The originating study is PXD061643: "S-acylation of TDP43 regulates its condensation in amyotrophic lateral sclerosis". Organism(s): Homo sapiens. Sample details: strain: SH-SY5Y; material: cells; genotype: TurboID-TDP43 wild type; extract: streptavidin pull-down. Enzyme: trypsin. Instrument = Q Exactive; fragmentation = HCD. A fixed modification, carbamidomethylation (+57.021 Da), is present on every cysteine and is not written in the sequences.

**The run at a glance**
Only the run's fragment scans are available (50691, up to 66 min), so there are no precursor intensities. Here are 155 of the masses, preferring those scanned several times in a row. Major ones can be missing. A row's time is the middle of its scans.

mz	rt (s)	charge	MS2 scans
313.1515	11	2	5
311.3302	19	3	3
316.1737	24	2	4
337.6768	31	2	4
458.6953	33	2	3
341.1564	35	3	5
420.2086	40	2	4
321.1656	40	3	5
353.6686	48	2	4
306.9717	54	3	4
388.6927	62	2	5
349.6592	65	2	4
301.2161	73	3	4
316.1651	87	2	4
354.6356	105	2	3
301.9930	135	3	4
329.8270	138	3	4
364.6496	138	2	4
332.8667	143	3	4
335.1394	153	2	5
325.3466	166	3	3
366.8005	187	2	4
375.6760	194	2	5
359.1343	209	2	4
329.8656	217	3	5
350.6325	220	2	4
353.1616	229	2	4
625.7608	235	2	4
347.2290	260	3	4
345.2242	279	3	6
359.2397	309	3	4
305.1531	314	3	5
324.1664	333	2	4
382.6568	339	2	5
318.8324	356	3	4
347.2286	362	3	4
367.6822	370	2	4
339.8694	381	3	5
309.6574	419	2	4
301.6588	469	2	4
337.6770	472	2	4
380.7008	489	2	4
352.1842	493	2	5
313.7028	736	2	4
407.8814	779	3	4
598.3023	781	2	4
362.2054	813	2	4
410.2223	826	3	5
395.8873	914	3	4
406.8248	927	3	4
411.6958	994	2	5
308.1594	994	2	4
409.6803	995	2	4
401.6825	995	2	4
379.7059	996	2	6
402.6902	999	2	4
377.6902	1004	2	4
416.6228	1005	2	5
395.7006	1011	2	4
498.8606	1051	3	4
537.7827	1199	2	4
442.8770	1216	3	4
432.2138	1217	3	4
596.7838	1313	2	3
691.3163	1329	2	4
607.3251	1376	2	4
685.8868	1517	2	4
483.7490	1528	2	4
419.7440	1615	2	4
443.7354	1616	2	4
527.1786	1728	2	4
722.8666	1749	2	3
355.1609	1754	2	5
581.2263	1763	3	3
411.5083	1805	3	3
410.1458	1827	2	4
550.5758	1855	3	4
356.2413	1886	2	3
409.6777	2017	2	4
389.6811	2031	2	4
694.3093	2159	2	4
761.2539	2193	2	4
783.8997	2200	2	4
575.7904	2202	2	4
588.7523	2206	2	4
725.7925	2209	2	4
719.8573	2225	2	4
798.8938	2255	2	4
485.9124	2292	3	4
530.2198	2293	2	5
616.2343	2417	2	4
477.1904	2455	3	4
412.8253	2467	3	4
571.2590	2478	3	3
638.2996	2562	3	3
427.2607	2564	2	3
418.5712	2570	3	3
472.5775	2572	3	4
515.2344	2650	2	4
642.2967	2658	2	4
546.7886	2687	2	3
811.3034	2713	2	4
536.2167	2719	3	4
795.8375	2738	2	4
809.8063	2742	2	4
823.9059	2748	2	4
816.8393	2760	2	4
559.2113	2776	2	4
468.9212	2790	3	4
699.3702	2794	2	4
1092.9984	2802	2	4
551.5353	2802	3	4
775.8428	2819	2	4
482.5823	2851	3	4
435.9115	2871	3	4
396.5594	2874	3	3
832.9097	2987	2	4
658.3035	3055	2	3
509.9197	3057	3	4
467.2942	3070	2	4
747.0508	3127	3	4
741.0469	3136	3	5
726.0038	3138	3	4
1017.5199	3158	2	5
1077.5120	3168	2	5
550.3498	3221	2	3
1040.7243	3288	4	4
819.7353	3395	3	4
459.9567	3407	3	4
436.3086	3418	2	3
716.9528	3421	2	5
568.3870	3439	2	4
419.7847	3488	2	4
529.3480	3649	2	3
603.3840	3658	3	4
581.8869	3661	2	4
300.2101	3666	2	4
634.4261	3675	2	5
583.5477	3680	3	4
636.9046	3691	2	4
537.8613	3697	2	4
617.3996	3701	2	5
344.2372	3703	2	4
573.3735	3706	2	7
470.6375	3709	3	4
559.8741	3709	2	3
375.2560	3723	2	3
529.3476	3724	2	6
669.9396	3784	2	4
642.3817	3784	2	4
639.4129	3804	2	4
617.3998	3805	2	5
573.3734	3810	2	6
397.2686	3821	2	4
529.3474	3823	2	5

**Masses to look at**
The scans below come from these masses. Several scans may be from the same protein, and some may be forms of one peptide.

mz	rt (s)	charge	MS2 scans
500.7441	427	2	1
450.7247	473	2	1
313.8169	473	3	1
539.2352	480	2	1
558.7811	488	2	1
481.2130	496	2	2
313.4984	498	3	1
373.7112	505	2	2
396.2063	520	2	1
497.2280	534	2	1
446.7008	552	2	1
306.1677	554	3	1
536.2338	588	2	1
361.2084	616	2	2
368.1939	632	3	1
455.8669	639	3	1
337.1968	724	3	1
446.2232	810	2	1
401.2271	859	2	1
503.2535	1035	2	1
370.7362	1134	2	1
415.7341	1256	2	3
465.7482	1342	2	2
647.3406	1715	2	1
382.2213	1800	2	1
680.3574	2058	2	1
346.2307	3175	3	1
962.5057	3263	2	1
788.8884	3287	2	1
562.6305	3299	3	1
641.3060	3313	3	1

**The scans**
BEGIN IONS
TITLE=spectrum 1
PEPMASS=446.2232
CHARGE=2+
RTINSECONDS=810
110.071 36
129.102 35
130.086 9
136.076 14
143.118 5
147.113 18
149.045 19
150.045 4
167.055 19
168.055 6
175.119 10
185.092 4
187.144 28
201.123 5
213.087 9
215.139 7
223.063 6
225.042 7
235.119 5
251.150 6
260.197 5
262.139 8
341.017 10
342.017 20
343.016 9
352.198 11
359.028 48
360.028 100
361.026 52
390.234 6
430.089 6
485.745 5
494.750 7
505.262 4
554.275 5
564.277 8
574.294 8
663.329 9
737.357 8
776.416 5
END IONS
Peak labels:
- y1, 147.113
- y2, 262.139
- y3, 390.234
- y4, 505.262
- y6, 663.329
- y7, 776.416
- y1-H2O, 129.102
- y1-NH3, 130.086
- a2, 201.123
Proposed sequence: DLGTDKDK
How sure: strong
Protein: L-lactate dehydrogenase A chain (LDHA, P00338)

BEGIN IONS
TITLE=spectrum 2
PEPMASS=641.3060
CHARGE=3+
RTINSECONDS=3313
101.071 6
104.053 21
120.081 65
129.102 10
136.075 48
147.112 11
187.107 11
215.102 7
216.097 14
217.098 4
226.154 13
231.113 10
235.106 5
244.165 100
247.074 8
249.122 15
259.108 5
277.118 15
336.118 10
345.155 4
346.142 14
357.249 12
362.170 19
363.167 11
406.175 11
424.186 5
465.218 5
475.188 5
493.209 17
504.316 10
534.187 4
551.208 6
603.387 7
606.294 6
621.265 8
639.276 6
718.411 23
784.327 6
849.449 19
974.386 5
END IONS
Peak labels:
- y1, 147.112
- y2, 244.165
- y3, 357.249
- y4, 504.316
- y5, 603.387
- y6, 718.411
- y7, 849.449
- b2, 277.118
- b3, 424.186
- b5, 639.276
- b8, 974.386
- y1-H2O, 129.102
- y2-H2O, 226.154
- b2-H2O, 259.108
- b3-H2O, 406.175
- b4-H2O, 493.209
- b5-H2O, 621.265
- b6-H2O, 784.327
- a2, 249.122
- int. DV-CO, 187.107
- int. DV, 215.102
- int. SQ, 216.097
- int. FS-H2O, 217.098
- int. VM, 231.113
- int. FS, 235.106
- int. MD, 247.074
- int. YGD, 336.118
- int. FSQ-H2O, 345.155
- int. DVM, 346.142
- int. DVF, 362.170
- int. FSQ, 363.167
- imm. Q, 101.071
- imm. M, 104.053
- imm. F, 120.081
- imm. Y, 136.075
Proposed sequence: EFFSQYGDVMDVFIPK
How sure: very strong
Protein: TAR DNA-binding protein 43 (TARDBP, Q13148)

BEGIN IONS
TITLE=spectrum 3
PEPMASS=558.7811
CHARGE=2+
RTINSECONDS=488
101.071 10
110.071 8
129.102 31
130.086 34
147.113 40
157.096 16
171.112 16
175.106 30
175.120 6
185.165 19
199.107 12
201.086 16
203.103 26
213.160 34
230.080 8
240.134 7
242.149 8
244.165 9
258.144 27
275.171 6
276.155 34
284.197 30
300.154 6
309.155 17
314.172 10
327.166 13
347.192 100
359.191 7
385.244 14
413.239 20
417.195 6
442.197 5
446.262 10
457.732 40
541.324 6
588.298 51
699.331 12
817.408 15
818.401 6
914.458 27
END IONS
Peak labels:
- y1, 147.113
- y2, 275.171
- y5, 588.298
- y7, 817.408
- y8, 914.458
- y8(2+), 457.732
- b2, 203.103
- b3, 300.154
- y1-H2O, 129.102
- y1-NH3, 130.086
- y2-NH3, 258.144
- y6-NH3, 699.331
- a2, 175.106
- int. PTQ-H2O, 309.155
- int. PTQ, 327.166
- imm. Q, 101.071
Proposed sequence: TTPTQPSEQK
How sure: very strong
Protein: SR-related and CTD-associated factor 4 (SCAF4, O95104)

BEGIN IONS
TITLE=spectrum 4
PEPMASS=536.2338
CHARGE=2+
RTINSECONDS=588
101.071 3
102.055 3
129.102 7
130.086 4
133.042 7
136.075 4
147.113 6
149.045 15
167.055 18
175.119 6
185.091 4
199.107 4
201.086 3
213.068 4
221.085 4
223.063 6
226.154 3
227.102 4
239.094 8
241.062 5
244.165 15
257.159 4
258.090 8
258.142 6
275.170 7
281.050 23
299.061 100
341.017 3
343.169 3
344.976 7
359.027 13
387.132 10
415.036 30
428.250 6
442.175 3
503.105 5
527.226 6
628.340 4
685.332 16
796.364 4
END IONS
Peak labels:
- y1, 147.113
- y2, 244.165
- y4, 428.250
- y6, 685.332
- y6(2+), 343.169
- b2, 258.090
- b3, 387.132
- y1-H2O, 129.102
- y1-NH3, 130.086
- y2-H2O, 226.154
- y7-H2O, 796.364
- a1, 133.042
- precursor-H2O(2+), 527.226
- int. PCPS, 442.175
- imm. E, 102.055
Proposed sequence: CPEPCPSPK
How sure: strong

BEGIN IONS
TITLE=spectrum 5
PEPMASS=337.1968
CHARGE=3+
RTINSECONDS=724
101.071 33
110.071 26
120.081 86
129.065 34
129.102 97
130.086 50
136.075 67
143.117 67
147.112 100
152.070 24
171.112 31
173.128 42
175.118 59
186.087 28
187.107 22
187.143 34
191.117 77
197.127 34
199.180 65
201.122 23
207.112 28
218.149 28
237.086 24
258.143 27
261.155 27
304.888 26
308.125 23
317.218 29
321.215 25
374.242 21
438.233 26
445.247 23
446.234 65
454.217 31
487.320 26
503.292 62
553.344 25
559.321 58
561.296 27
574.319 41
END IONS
Peak labels:
- y1, 147.112
- y3, 317.218
- y5, 553.344
- y1-H2O, 129.102
- y1-NH3, 130.086
- b2-H2O, 197.127
- a2, 187.143
- imm. Q, 101.071
- imm. H, 110.071
Proposed sequence: ITNQVHGLK
How sure: strong
Protein: 26S proteasome non-ATPase regulatory subunit 7 (PSMD7, P51665)

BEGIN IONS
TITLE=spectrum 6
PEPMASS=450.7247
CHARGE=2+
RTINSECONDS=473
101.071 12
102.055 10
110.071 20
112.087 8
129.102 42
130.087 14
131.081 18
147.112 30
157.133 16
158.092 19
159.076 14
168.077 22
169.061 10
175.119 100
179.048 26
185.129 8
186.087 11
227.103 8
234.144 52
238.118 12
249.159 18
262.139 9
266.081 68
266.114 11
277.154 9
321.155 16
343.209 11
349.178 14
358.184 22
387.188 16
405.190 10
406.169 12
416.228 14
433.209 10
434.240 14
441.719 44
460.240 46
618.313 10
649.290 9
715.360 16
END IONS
Peak labels:
- y1, 147.112
- y2, 234.144
- y4, 460.240
- y6, 618.313
- y7, 715.360
- y7(2+), 358.184
- b2, 186.087
- y1-H2O, 129.102
- y1-NH3, 130.087
- y7-H2O(2+), 349.178
- b2-H2O, 168.077
- b2-NH3, 169.061
- b3-NH3, 266.114
- b7-H2O, 649.290
- a1, 101.071
- a2, 158.092
- precursor-H2O(2+), 441.719
- int. GT-CO, 131.081
- int. GT, 159.076
- int. PE, 227.103
- imm. E, 102.055
Proposed sequence: QGPGTPESK
How sure: very strong
Protein: Nuclear mitotic apparatus protein 1 (NUMA1, Q14980)

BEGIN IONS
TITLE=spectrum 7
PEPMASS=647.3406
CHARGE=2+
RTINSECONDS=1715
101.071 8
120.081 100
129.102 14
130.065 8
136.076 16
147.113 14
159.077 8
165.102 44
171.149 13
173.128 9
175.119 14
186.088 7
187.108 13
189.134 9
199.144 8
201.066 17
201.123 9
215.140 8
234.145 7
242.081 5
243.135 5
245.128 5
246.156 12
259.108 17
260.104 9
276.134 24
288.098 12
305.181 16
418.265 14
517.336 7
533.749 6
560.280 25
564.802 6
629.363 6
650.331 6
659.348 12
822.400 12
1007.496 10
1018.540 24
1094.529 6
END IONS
Peak labels:
- y1, 147.113
- y2, 234.145
- y3, 305.181
- y4, 418.265
- y5, 517.336
- y10, 1018.540
- b2, 276.134
- y1-H2O, 129.102
- y11-H2O(2+), 564.802
- b2-NH3, 259.108
- int. AS, 159.077
- int. VV-CO, 171.149
- int. TV-CO, 173.128
- int. QG, 186.088
- int. VV, 199.144
- int. TV, 201.123
- imm. Q, 101.071
- imm. F, 120.081
Proposed sequence: FQGEDTVVIASK
How sure: very strong
Protein: Kinesin-1 heavy chain (KIF5B, P33176)

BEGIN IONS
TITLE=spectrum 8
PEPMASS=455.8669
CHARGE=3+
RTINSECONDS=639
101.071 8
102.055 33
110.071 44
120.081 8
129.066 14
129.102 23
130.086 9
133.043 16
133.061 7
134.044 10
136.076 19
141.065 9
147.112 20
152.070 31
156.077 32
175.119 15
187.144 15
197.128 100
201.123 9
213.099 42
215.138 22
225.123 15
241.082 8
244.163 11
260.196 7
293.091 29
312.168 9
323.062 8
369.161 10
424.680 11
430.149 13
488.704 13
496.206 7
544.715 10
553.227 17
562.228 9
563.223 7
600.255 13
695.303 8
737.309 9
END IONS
Peak labels:
- y1, 133.061
- y2, 293.091
- y3, 430.149
- y5, 600.255
- y6, 737.309
- y6(2+), 369.161
- y9(2+), 562.228
- y7-NH3(2+), 424.680
- y8-H2O(2+), 488.704
- y9-H2O(2+), 553.227
- b2-H2O, 225.123
- a1, 102.055
- a2, 215.138
- imm. Q, 101.071
- imm. H, 110.071
- imm. C(cam), 133.043
Proposed sequence: ELEEQHGIHCN
How sure: very strong
Protein: Transaldolase (TALDO1, P37837)

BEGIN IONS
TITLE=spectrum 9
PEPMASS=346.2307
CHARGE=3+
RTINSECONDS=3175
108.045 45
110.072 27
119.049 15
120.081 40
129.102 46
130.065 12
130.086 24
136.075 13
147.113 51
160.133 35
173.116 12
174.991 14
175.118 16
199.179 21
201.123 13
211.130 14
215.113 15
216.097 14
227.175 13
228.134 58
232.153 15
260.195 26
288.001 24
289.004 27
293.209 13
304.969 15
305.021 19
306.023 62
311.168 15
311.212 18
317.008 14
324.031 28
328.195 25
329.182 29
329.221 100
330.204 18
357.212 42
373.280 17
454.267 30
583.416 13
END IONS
Peak labels:
- y1, 147.113
- y2, 260.195
- y3, 373.280
- y5, 583.416
- b3, 357.212
- b4, 454.267
- y1-H2O, 129.102
- y1-NH3, 130.086
- a3, 329.221
Proposed sequence: KDLPPLLLK
How sure: very strong
Protein: RNA cytidine acetyltransferase (NAT10, Q9H0A0)

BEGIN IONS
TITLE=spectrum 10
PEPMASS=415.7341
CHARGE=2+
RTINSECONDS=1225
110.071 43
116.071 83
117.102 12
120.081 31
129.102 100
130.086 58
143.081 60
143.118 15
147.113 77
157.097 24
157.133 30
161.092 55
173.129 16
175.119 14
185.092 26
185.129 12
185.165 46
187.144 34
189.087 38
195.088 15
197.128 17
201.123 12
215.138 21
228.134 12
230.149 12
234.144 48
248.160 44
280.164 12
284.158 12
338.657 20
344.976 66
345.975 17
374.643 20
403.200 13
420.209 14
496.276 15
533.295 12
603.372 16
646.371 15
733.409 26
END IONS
Peak labels:
- y1, 147.113
- y2, 234.144
- y4, 420.209
- y5, 533.295
- y6, 646.371
- y7, 733.409
- b2, 185.092
- y1-H2O, 129.102
- y1-NH3, 130.086
- b3-H2O, 280.164
- a2, 157.097
Proposed sequence: PSLLADSK
How sure: very strong
Protein: Pre-mRNA-processing-splicing factor 8 (PRPF8, Q6P2Q9)

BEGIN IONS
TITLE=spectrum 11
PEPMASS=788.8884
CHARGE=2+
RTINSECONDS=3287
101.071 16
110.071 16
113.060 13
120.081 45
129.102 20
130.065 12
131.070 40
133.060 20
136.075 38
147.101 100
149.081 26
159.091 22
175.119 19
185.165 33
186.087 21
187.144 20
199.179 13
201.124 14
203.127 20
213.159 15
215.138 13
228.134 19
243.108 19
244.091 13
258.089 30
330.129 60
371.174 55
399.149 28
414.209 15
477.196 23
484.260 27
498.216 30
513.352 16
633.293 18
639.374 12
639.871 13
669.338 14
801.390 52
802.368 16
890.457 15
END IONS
Peak labels:
- y1, 133.060
- y7, 801.390
- b3, 330.129
- b4, 477.196
- y2-H2O, 243.108
- y2-NH3, 244.091
- int. PCI, 371.174
- int. PCIL, 484.260
- int. PCILGQ, 669.338
- imm. Q, 101.071
- imm. F, 120.081
Proposed sequence: DDVFLSVPCILGQN
How sure: moderate
Protein: L-lactate dehydrogenase A chain (LDHA, P00338), if the peptide is right

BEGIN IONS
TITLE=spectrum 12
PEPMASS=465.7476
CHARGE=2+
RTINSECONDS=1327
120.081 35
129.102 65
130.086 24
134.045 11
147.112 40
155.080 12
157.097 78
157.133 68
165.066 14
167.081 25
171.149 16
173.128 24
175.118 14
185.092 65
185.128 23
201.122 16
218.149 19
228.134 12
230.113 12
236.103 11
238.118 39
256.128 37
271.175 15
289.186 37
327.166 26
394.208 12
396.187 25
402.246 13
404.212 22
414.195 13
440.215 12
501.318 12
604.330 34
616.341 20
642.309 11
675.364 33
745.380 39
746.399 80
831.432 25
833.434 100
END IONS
Peak labels:
- y1, 147.112
- y2, 218.149
- y3, 289.186
- y4, 404.212
- y6, 604.330
- y7, 675.364
- y8, 746.399
- y9, 833.434
- b2, 185.092
- b3, 256.128
- b4, 327.166
- b5, 414.195
- b7, 642.309
- y1-H2O, 129.102
- y1-NH3, 130.086
- y2-NH3, 201.122
- y3-H2O, 271.175
- b2-H2O, 167.081
- b3-H2O, 238.118
- b5-H2O, 396.187
- a2, 157.097
- a3, 228.134
- int. SAA, 230.113
Proposed sequence: PSAASIDAAK
How sure: strong
Protein: Streptavidin (P22629, Streptomyces avidinii), a common contaminant

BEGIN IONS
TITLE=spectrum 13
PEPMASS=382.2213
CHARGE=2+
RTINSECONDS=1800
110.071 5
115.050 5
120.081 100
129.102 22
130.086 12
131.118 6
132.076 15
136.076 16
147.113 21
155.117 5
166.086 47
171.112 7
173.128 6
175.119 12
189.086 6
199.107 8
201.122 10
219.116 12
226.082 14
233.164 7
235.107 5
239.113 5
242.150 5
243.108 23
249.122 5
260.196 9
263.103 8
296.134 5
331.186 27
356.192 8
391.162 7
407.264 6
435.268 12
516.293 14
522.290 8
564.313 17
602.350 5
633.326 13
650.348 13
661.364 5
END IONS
Peak labels:
- y1, 147.113
- y2, 260.196
- y3, 407.264
- y6, 650.348
- b2, 171.112
- y1-H2O, 129.102
- y1-NH3, 130.086
- y6-NH3, 633.326
- int. GGEF, 391.162
- imm. F, 120.081
Proposed sequence: LGGEFLK
How sure: very strong
Protein: Importin subunit beta-1 (KPNB1, Q14974)

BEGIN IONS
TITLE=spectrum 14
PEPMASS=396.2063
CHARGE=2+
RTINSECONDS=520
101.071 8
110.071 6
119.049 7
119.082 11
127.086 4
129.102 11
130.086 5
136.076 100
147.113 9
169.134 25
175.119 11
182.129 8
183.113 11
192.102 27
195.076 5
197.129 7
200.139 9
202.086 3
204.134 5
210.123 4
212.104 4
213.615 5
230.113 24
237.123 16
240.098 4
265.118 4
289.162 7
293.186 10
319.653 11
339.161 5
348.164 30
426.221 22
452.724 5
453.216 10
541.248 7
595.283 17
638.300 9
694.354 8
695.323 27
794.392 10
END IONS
Peak labels:
- y1, 147.113
- y2, 204.134
- y6, 595.283
- y7, 694.354
- b2, 197.129
- y1-H2O, 129.102
- y1-NH3, 130.086
- a2, 169.134
- imm. Y, 136.076
Proposed sequence: PVGGNYGK
How sure: moderate
Protein: Eukaryotic translation initiation factor 3 subunit C-like protein (EIF3CL, B5ME19) (or a close relative), if the peptide is right

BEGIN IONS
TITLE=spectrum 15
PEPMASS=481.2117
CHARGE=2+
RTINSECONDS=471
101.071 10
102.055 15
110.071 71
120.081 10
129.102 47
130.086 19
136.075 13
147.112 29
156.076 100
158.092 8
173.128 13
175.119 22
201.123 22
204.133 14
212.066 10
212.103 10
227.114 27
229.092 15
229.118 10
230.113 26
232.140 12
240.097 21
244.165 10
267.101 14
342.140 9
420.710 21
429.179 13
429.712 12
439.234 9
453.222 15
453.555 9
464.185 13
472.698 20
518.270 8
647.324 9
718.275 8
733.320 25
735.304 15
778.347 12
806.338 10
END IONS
Peak labels:
- y1, 175.119
- y2, 232.140
- y7, 733.320
- b2, 229.118
- y1-NH3, 158.092
- a2, 201.123
- precursor-NH3(2+), 472.698
- imm. E, 102.055
Proposed sequence: VEEDEAGGR
How sure: weak
Other contenders: VECWDPR (very weak)
More than one peptide fits the precursor and some of the fragments.
Protein: Ubiquitin recognition factor in ER-associated degradation protein 1 (UFD1, Q92890), if the peptide is right

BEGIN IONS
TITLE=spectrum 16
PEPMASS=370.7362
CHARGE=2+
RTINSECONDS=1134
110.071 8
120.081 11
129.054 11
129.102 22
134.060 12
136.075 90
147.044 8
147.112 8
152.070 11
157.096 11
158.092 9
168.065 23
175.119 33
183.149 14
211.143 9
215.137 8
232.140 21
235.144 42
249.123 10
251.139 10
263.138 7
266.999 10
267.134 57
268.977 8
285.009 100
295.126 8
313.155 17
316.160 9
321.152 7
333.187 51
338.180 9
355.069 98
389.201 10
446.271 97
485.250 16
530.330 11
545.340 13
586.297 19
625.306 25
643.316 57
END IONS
Peak labels: nothing assigned
Proposed sequence: no reliable match

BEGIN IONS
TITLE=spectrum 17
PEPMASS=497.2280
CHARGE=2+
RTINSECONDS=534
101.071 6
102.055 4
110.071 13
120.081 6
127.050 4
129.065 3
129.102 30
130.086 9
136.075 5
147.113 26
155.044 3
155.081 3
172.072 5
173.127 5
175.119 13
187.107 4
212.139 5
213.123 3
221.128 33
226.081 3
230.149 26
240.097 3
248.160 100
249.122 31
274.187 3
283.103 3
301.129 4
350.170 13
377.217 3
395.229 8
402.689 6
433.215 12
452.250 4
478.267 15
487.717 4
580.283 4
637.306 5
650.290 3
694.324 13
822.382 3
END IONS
Peak labels:
- y1, 175.119
- y4, 433.215
- y5, 580.283
- y6, 637.306
- y7, 694.324
- y8, 822.382
- b2, 172.072
- y8-H2O(2+), 402.689
- b2-NH3, 155.044
- b3-NH3, 283.103
- imm. Q, 101.071
- imm. F, 120.081
Proposed sequence: GNQGGFGNSR
How sure: very strong
Protein: TAR DNA-binding protein 43 (TARDBP, Q13148)

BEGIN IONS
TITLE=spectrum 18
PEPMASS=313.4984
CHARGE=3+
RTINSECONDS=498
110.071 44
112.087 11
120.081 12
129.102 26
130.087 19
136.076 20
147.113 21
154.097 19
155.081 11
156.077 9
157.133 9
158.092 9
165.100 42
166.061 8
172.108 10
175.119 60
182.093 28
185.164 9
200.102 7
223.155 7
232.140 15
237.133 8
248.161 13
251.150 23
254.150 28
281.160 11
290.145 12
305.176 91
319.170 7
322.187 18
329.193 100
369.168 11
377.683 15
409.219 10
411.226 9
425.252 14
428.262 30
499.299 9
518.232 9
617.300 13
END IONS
Peak labels:
- y1, 175.119
- y2, 290.145
- y4, 518.232
- y5, 617.300
- y6(2+), 377.683
- b3, 322.187
- y1-NH3, 158.092
- y6-NH3(2+), 369.168
- a2, 157.133
- imm. H, 110.071
- imm. R-NH3, 112.087
Proposed sequence: ALHVNNDR
How sure: very strong
Protein: Pre-mRNA-processing-splicing factor 8 (PRPF8, Q6P2Q9)

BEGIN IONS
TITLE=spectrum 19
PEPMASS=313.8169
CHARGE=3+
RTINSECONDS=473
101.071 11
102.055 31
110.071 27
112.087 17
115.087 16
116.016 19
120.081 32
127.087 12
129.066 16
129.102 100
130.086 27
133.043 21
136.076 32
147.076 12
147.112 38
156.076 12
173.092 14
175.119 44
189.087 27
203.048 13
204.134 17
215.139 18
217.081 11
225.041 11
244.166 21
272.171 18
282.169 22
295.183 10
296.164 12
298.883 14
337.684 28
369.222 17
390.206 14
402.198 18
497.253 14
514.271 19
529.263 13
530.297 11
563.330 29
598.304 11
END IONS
Peak labels:
- y1, 147.112
- y2, 244.166
- y4, 563.330
- y4(2+), 282.169
- y6(2+), 390.206
- y1-H2O, 129.102
- y1-NH3, 130.086
- y5-H2O(2+), 337.684
- a1, 133.043
- imm. E, 102.055
- imm. R-NH3, 112.087
- imm. Y, 136.076
Proposed sequence: CSEYRPK
How sure: strong
Protein: High mobility group protein B1 (HMGB1, P09429) (or a close relative)

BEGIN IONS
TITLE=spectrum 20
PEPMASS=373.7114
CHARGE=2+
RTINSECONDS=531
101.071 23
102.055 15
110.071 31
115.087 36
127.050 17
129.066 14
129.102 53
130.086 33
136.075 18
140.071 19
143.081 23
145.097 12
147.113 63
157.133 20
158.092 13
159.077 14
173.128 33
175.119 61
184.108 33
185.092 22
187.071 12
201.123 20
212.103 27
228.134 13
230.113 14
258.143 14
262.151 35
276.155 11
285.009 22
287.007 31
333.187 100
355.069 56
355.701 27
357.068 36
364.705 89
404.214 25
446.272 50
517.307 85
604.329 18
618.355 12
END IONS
Peak labels:
- y1, 175.119
- y2, 262.151
- y3, 333.187
- y4, 446.272
- y5, 517.307
- y6, 618.355
- b2, 230.113
- y1-NH3, 158.092
- b2-H2O, 212.103
- a1, 101.071
- precursor-H2O(2+), 364.705
- int. AS, 159.077
Proposed sequence: QTALASR
How sure: very strong
Protein: Eukaryotic translation initiation factor 3 subunit C-like protein (EIF3CL, B5ME19) (or a close relative)

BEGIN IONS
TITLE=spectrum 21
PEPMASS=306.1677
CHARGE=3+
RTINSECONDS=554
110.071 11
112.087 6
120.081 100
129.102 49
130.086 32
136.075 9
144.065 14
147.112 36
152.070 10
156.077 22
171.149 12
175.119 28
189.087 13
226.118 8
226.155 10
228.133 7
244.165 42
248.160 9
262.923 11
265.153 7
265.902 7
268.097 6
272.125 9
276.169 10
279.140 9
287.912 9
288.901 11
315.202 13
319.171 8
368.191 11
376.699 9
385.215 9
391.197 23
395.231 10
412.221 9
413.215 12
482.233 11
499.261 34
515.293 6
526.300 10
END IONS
Peak labels:
- y1, 147.112
- y2, 244.165
- y3, 315.202
- y5, 526.300
- y7(2+), 385.215
- b2, 276.169
- b3, 391.197
- y1-H2O, 129.102
- y1-NH3, 130.086
- y2-H2O, 226.155
- y4-NH3, 412.221
- y7-NH3(2+), 376.699
- imm. F, 120.081
Proposed sequence: FKDPNAPK
How sure: very strong
Protein: High mobility group protein B1 (HMGB1, P09429) (or a close relative)

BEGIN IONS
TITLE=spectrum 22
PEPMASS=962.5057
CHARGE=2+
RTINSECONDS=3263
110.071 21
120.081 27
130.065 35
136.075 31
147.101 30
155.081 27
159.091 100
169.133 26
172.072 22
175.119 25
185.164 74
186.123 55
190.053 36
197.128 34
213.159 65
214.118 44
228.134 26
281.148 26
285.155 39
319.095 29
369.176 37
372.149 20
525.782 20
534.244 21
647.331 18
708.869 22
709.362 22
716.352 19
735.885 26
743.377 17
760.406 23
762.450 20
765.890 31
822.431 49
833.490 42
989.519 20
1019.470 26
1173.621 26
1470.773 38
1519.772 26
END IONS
Peak labels:
- y2, 281.148
- b2, 213.159
- b7, 762.450
- b8, 833.490
- b12, 1173.621
- b14(2+), 708.869
- b15(2+), 765.890
- b16(2+), 822.431
- a2, 185.164
- int. GNL, 285.155
- imm. H, 110.071
- imm. Y, 136.075
- imm. W, 159.091
Proposed sequence: LVEGILHAPDAGWGNLVY
How sure: strong
Protein: TAR DNA-binding protein 43 (TARDBP, Q13148)

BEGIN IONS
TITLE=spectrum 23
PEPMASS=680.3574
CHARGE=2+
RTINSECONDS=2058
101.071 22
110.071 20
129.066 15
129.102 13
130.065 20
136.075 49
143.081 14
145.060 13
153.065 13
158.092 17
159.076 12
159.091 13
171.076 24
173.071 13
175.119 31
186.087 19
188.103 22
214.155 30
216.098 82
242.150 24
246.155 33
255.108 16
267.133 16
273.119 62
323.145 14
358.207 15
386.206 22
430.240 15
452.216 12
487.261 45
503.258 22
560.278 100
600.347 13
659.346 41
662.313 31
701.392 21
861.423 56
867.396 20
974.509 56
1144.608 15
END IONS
Peak labels:
- y1, 175.119
- y4, 430.240
- y5, 487.261
- y6, 600.347
- y7, 701.392
- y8, 861.423
- y9, 974.509
- y11, 1144.608
- b2, 216.098
- b3, 273.119
- b4, 386.206
- y1-NH3, 158.092
- b3-H2O, 255.108
- a2, 188.103
- a4, 358.207
- int. TG, 159.076
Proposed sequence: NTGIICTIGPASR
How sure: very strong
Protein: Pyruvate kinase PKM (PKM, P14618)

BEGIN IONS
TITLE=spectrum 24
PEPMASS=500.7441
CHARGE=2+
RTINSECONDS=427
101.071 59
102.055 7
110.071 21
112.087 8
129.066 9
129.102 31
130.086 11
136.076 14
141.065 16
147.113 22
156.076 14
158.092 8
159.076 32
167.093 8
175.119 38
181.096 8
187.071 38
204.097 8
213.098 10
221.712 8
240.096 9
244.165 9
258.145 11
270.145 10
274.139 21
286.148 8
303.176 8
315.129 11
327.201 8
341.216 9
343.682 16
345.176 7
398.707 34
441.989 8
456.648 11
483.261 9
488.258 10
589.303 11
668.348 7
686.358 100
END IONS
Peak labels:
- y1, 175.119
- y2, 303.176
- y4, 488.258
- y5, 589.303
- y6, 686.358
- y6(2+), 343.682
- b2, 187.071
- b3, 315.129
- y1-NH3, 158.092
- y2-NH3, 286.148
- y6-H2O, 668.348
- y7-H2O(2+), 398.707
- a2, 159.076
- imm. Q, 101.071
- imm. E, 102.055
- imm. R-NH3, 112.087
Proposed sequence: GEQPTGQQR
How sure: very strong
Protein: Proline-rich protein PRCC (PRCC, Q92733)

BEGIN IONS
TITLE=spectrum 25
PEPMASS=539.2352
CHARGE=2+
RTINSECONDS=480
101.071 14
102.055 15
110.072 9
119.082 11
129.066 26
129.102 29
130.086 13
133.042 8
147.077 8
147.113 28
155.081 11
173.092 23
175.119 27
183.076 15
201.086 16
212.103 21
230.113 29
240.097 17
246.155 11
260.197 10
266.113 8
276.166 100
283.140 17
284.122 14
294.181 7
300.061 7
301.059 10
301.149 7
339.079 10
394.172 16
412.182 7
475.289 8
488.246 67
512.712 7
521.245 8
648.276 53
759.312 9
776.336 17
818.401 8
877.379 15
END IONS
Peak labels:
- y1, 175.119
- y2, 276.166
- y4, 488.246
- y5, 648.276
- y6, 776.336
- y7, 877.379
- b2, 201.086
- y6-NH3, 759.312
- b2-H2O, 183.076
- b3-H2O, 284.122
- b4-H2O, 412.182
- a1, 102.055
- a2, 173.092
- int. TQ-H2O, 212.103
- int. TQ, 230.113
- int. ATQ-H2O, 283.140
- int. ATQ, 301.149
- imm. Q, 101.071
- imm. C(cam), 133.042
Proposed sequence: EATQCPDTR
How sure: very strong
Protein: Importin subunit beta-1 (KPNB1, Q14974)

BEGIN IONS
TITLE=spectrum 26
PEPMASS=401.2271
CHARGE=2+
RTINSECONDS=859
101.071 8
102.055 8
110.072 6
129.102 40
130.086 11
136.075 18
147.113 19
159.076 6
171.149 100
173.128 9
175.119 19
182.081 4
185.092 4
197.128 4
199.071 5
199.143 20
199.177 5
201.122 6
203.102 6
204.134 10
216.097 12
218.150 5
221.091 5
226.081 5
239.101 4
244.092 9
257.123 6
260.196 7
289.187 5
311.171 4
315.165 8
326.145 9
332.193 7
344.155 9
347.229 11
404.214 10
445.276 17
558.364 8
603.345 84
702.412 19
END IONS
Peak labels:
- y1, 147.113
- y2, 204.134
- y3, 332.193
- y4, 445.276
- y5, 558.364
- b2, 244.092
- y1-H2O, 129.102
- y1-NH3, 130.086
- y3-NH3, 315.165
- b2-H2O, 226.081
- a2, 216.097
- imm. Q, 101.071
- imm. E, 102.055
Proposed sequence: NEILQGK
How sure: very strong
Protein: Nuclear mitotic apparatus protein 1 (NUMA1, Q14980)

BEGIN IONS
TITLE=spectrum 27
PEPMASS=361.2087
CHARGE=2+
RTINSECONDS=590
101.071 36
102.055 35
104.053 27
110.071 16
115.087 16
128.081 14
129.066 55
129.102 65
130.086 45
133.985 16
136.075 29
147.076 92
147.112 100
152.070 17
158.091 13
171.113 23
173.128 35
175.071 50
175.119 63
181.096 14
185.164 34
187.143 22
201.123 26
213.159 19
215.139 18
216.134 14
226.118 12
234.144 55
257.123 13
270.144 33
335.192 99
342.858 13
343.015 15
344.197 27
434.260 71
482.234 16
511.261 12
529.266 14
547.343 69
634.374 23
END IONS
Peak labels:
- y1, 147.112
- y2, 234.144
- y3, 335.192
- y4, 434.260
- y5, 547.343
- y6, 634.374
- b2, 175.071
- y1-H2O, 129.102
- y1-NH3, 130.086
- y2-H2O, 216.134
- b3-H2O, 270.144
- a2, 147.076
- int. SL-CO, 173.128
- int. LV-CO, 185.164
- int. SL, 201.123
- int. LV, 213.159
Proposed sequence: SSLVTSK
How sure: very strong
Protein: Alpha-endosulfine (ENSA, O43768)

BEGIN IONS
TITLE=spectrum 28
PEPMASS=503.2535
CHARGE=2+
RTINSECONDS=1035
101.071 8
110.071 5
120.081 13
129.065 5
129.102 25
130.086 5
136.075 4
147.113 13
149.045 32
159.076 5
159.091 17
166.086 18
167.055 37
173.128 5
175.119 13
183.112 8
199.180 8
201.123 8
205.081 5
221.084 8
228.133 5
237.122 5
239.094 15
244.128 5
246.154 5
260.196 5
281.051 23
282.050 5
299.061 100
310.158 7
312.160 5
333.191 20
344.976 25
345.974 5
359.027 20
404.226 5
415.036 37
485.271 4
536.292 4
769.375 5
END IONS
Peak labels:
- y1, 166.086
- y2, 237.122
- b2, 244.128
- b7, 769.375
- b6-H2O(2+), 312.160
- imm. Q, 101.071
- imm. F, 120.081
Proposed sequence: KDPATQQAF
How sure: weak
Protein: Ran-binding protein 3 (RANBP3, Q9H6Z4), if the peptide is right

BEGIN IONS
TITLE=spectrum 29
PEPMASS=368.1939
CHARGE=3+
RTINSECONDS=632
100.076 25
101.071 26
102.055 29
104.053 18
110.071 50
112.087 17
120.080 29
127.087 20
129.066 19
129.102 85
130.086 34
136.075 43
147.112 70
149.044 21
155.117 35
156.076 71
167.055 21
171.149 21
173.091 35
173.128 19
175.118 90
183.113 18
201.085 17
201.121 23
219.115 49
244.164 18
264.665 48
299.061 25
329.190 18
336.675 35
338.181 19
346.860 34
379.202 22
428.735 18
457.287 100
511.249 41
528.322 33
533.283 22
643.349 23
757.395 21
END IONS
Peak labels:
- y1, 147.112
- y2, 244.164
- y4, 457.287
- y5, 528.322
- y5(2+), 264.665
- y6, 643.349
- y7, 757.395
- y7(2+), 379.202
- y8(2+), 428.735
- y1-H2O, 129.102
- y1-NH3, 130.086
- b2-CH4SO, 183.113
- b5-CH4SO, 511.249
- a2, 219.115
- precursor-CH4SO(3+), 346.860
- imm. M, 104.053
- imm. R-NH3, 112.087
Proposed sequence: M[Oxidation]VVNDAGRPK
How sure: very strong
Protein: Heat shock cognate 71 kDa protein (HSPA8, P11142)

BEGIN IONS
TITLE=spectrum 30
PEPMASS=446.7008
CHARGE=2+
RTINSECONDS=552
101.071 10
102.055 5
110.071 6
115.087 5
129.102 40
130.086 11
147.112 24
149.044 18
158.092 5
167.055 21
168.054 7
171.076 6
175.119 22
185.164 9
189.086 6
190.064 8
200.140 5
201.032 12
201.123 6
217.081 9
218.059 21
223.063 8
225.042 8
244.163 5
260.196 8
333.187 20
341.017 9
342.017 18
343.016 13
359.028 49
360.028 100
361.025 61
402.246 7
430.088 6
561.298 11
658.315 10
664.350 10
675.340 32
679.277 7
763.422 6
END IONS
Peak labels:
- y1, 175.119
- y3, 333.187
- y5, 561.298
- y6, 675.340
- b2, 218.059
- y1-NH3, 158.092
- y6-NH3, 658.315
- a2, 190.064
Proposed sequence: GCNLDSAR
How sure: very strong
Protein: L-lactate dehydrogenase A chain (LDHA, P00338) (or a close relative)

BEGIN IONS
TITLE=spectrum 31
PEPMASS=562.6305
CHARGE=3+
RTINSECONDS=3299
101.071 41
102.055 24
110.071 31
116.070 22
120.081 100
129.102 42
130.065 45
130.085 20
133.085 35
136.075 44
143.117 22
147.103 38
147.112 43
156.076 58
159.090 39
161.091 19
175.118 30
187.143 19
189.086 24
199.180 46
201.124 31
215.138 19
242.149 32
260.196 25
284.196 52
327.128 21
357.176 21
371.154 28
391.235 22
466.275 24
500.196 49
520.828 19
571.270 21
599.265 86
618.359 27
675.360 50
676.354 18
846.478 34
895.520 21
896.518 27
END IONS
Peak labels:
- y1, 147.112
- y2, 260.196
- y3, 391.235
- y5, 618.359
- y7, 846.478
- b4, 371.154
- b5, 500.196
- b6, 599.265
- y1-H2O, 129.102
- y1-NH3, 130.085
- a6, 571.270
- int. LQD, 357.176
- imm. Q, 101.071
- imm. E, 102.055
Proposed sequence: PSGEEVLQDIQVMLK
How sure: very strong
Protein: DNA replication licensing factor MCM5 (MCM5, P33992)

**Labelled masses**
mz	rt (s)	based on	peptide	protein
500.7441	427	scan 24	GEQPTGQQR	PRCC
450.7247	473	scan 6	QGPGTPESK	NUMA1
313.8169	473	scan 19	CSEYRPK	HMGB1 (or a close relative)
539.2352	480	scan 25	EATQCPDTR	KPNB1
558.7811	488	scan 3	TTPTQPSEQK	SCAF4
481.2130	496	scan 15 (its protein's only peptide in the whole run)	VEEDEAGGR (only a guess)	UFD1, if the peptide is right (rests on one peptide)
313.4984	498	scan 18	ALHVNNDR	PRPF8
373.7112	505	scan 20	QTALASR	EIF3CL (or a close relative)
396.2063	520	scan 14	PVGGNYGK (uncertain)	EIF3CL (or a close relative), if the peptide is right
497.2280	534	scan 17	GNQGGFGNSR	TARDBP
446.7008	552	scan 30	GCNLDSAR	LDHA (or a close relative)
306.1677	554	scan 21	FKDPNAPK	HMGB1 (or a close relative)
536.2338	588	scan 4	CPEPCPSPK	-
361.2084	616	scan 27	SSLVTSK	ENSA
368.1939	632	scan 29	M[Oxidation]VVNDAGRPK	HSPA8
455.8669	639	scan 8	ELEEQHGIHCN	TALDO1
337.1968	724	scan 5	ITNQVHGLK	PSMD7
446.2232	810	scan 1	DLGTDKDK	LDHA
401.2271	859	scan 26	NEILQGK	NUMA1
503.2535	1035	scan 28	KDPATQQAF (uncertain)	RANBP3, if the peptide is right
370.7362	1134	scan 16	unassigned	-
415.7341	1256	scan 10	PSLLADSK	PRPF8
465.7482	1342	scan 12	PSAASIDAAK	Streptavidin (P22629) of Streptomyces avidinii, a contaminant
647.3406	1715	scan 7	FQGEDTVVIASK	KIF5B
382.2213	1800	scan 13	LGGEFLK	KPNB1
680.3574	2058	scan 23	NTGIICTIGPASR	PKM
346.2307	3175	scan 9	KDLPPLLLK	NAT10
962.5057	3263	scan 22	LVEGILHAPDAGWGNLVY	TARDBP
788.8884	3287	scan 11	DDVFLSVPCILGQN (uncertain)	LDHA, if the peptide is right
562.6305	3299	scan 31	PSGEEVLQDIQVMLK	MCM5
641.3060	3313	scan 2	EFFSQYGDVMDVFIPK	TARDBP

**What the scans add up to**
- Scans 1 and 30: 2 peptides of L-lactate dehydrogenase A chain (LDHA, P00338). These scans cover residues 162-169 and 217-224 of its 332 residues. 1 of the peptides could also come from a close relative. Scan 11 may belong here too.
- Scans 2, 17 and 22: 3 peptides of TAR DNA-binding protein 43 (TARDBP, Q13148). These scans cover residues 56-73, 209-224 and 284-293 of its 414 residues.
- Scans 6 and 26: 2 peptides of Nuclear mitotic apparatus protein 1 (NUMA1, Q14980). These scans cover residues 380-386 and 1996-2004 of its 2115 residues.
- Scans 10 and 18: 2 peptides of Pre-mRNA-processing-splicing factor 8 (PRPF8, Q6P2Q9). These scans cover residues 1642-1649 and 1942-1949 of its 2335 residues.
- Scans 13 and 25: 2 peptides of Importin subunit beta-1 (KPNB1, Q14974). These scans cover residues 224-232 and 639-645 of its 876 residues.
- Scans 19 and 21: 2 peptides of High mobility group protein B1 (HMGB1, P09429). These scans cover residues 89-96 and 106-112 of its 215 residues. Each could also come from a close relative.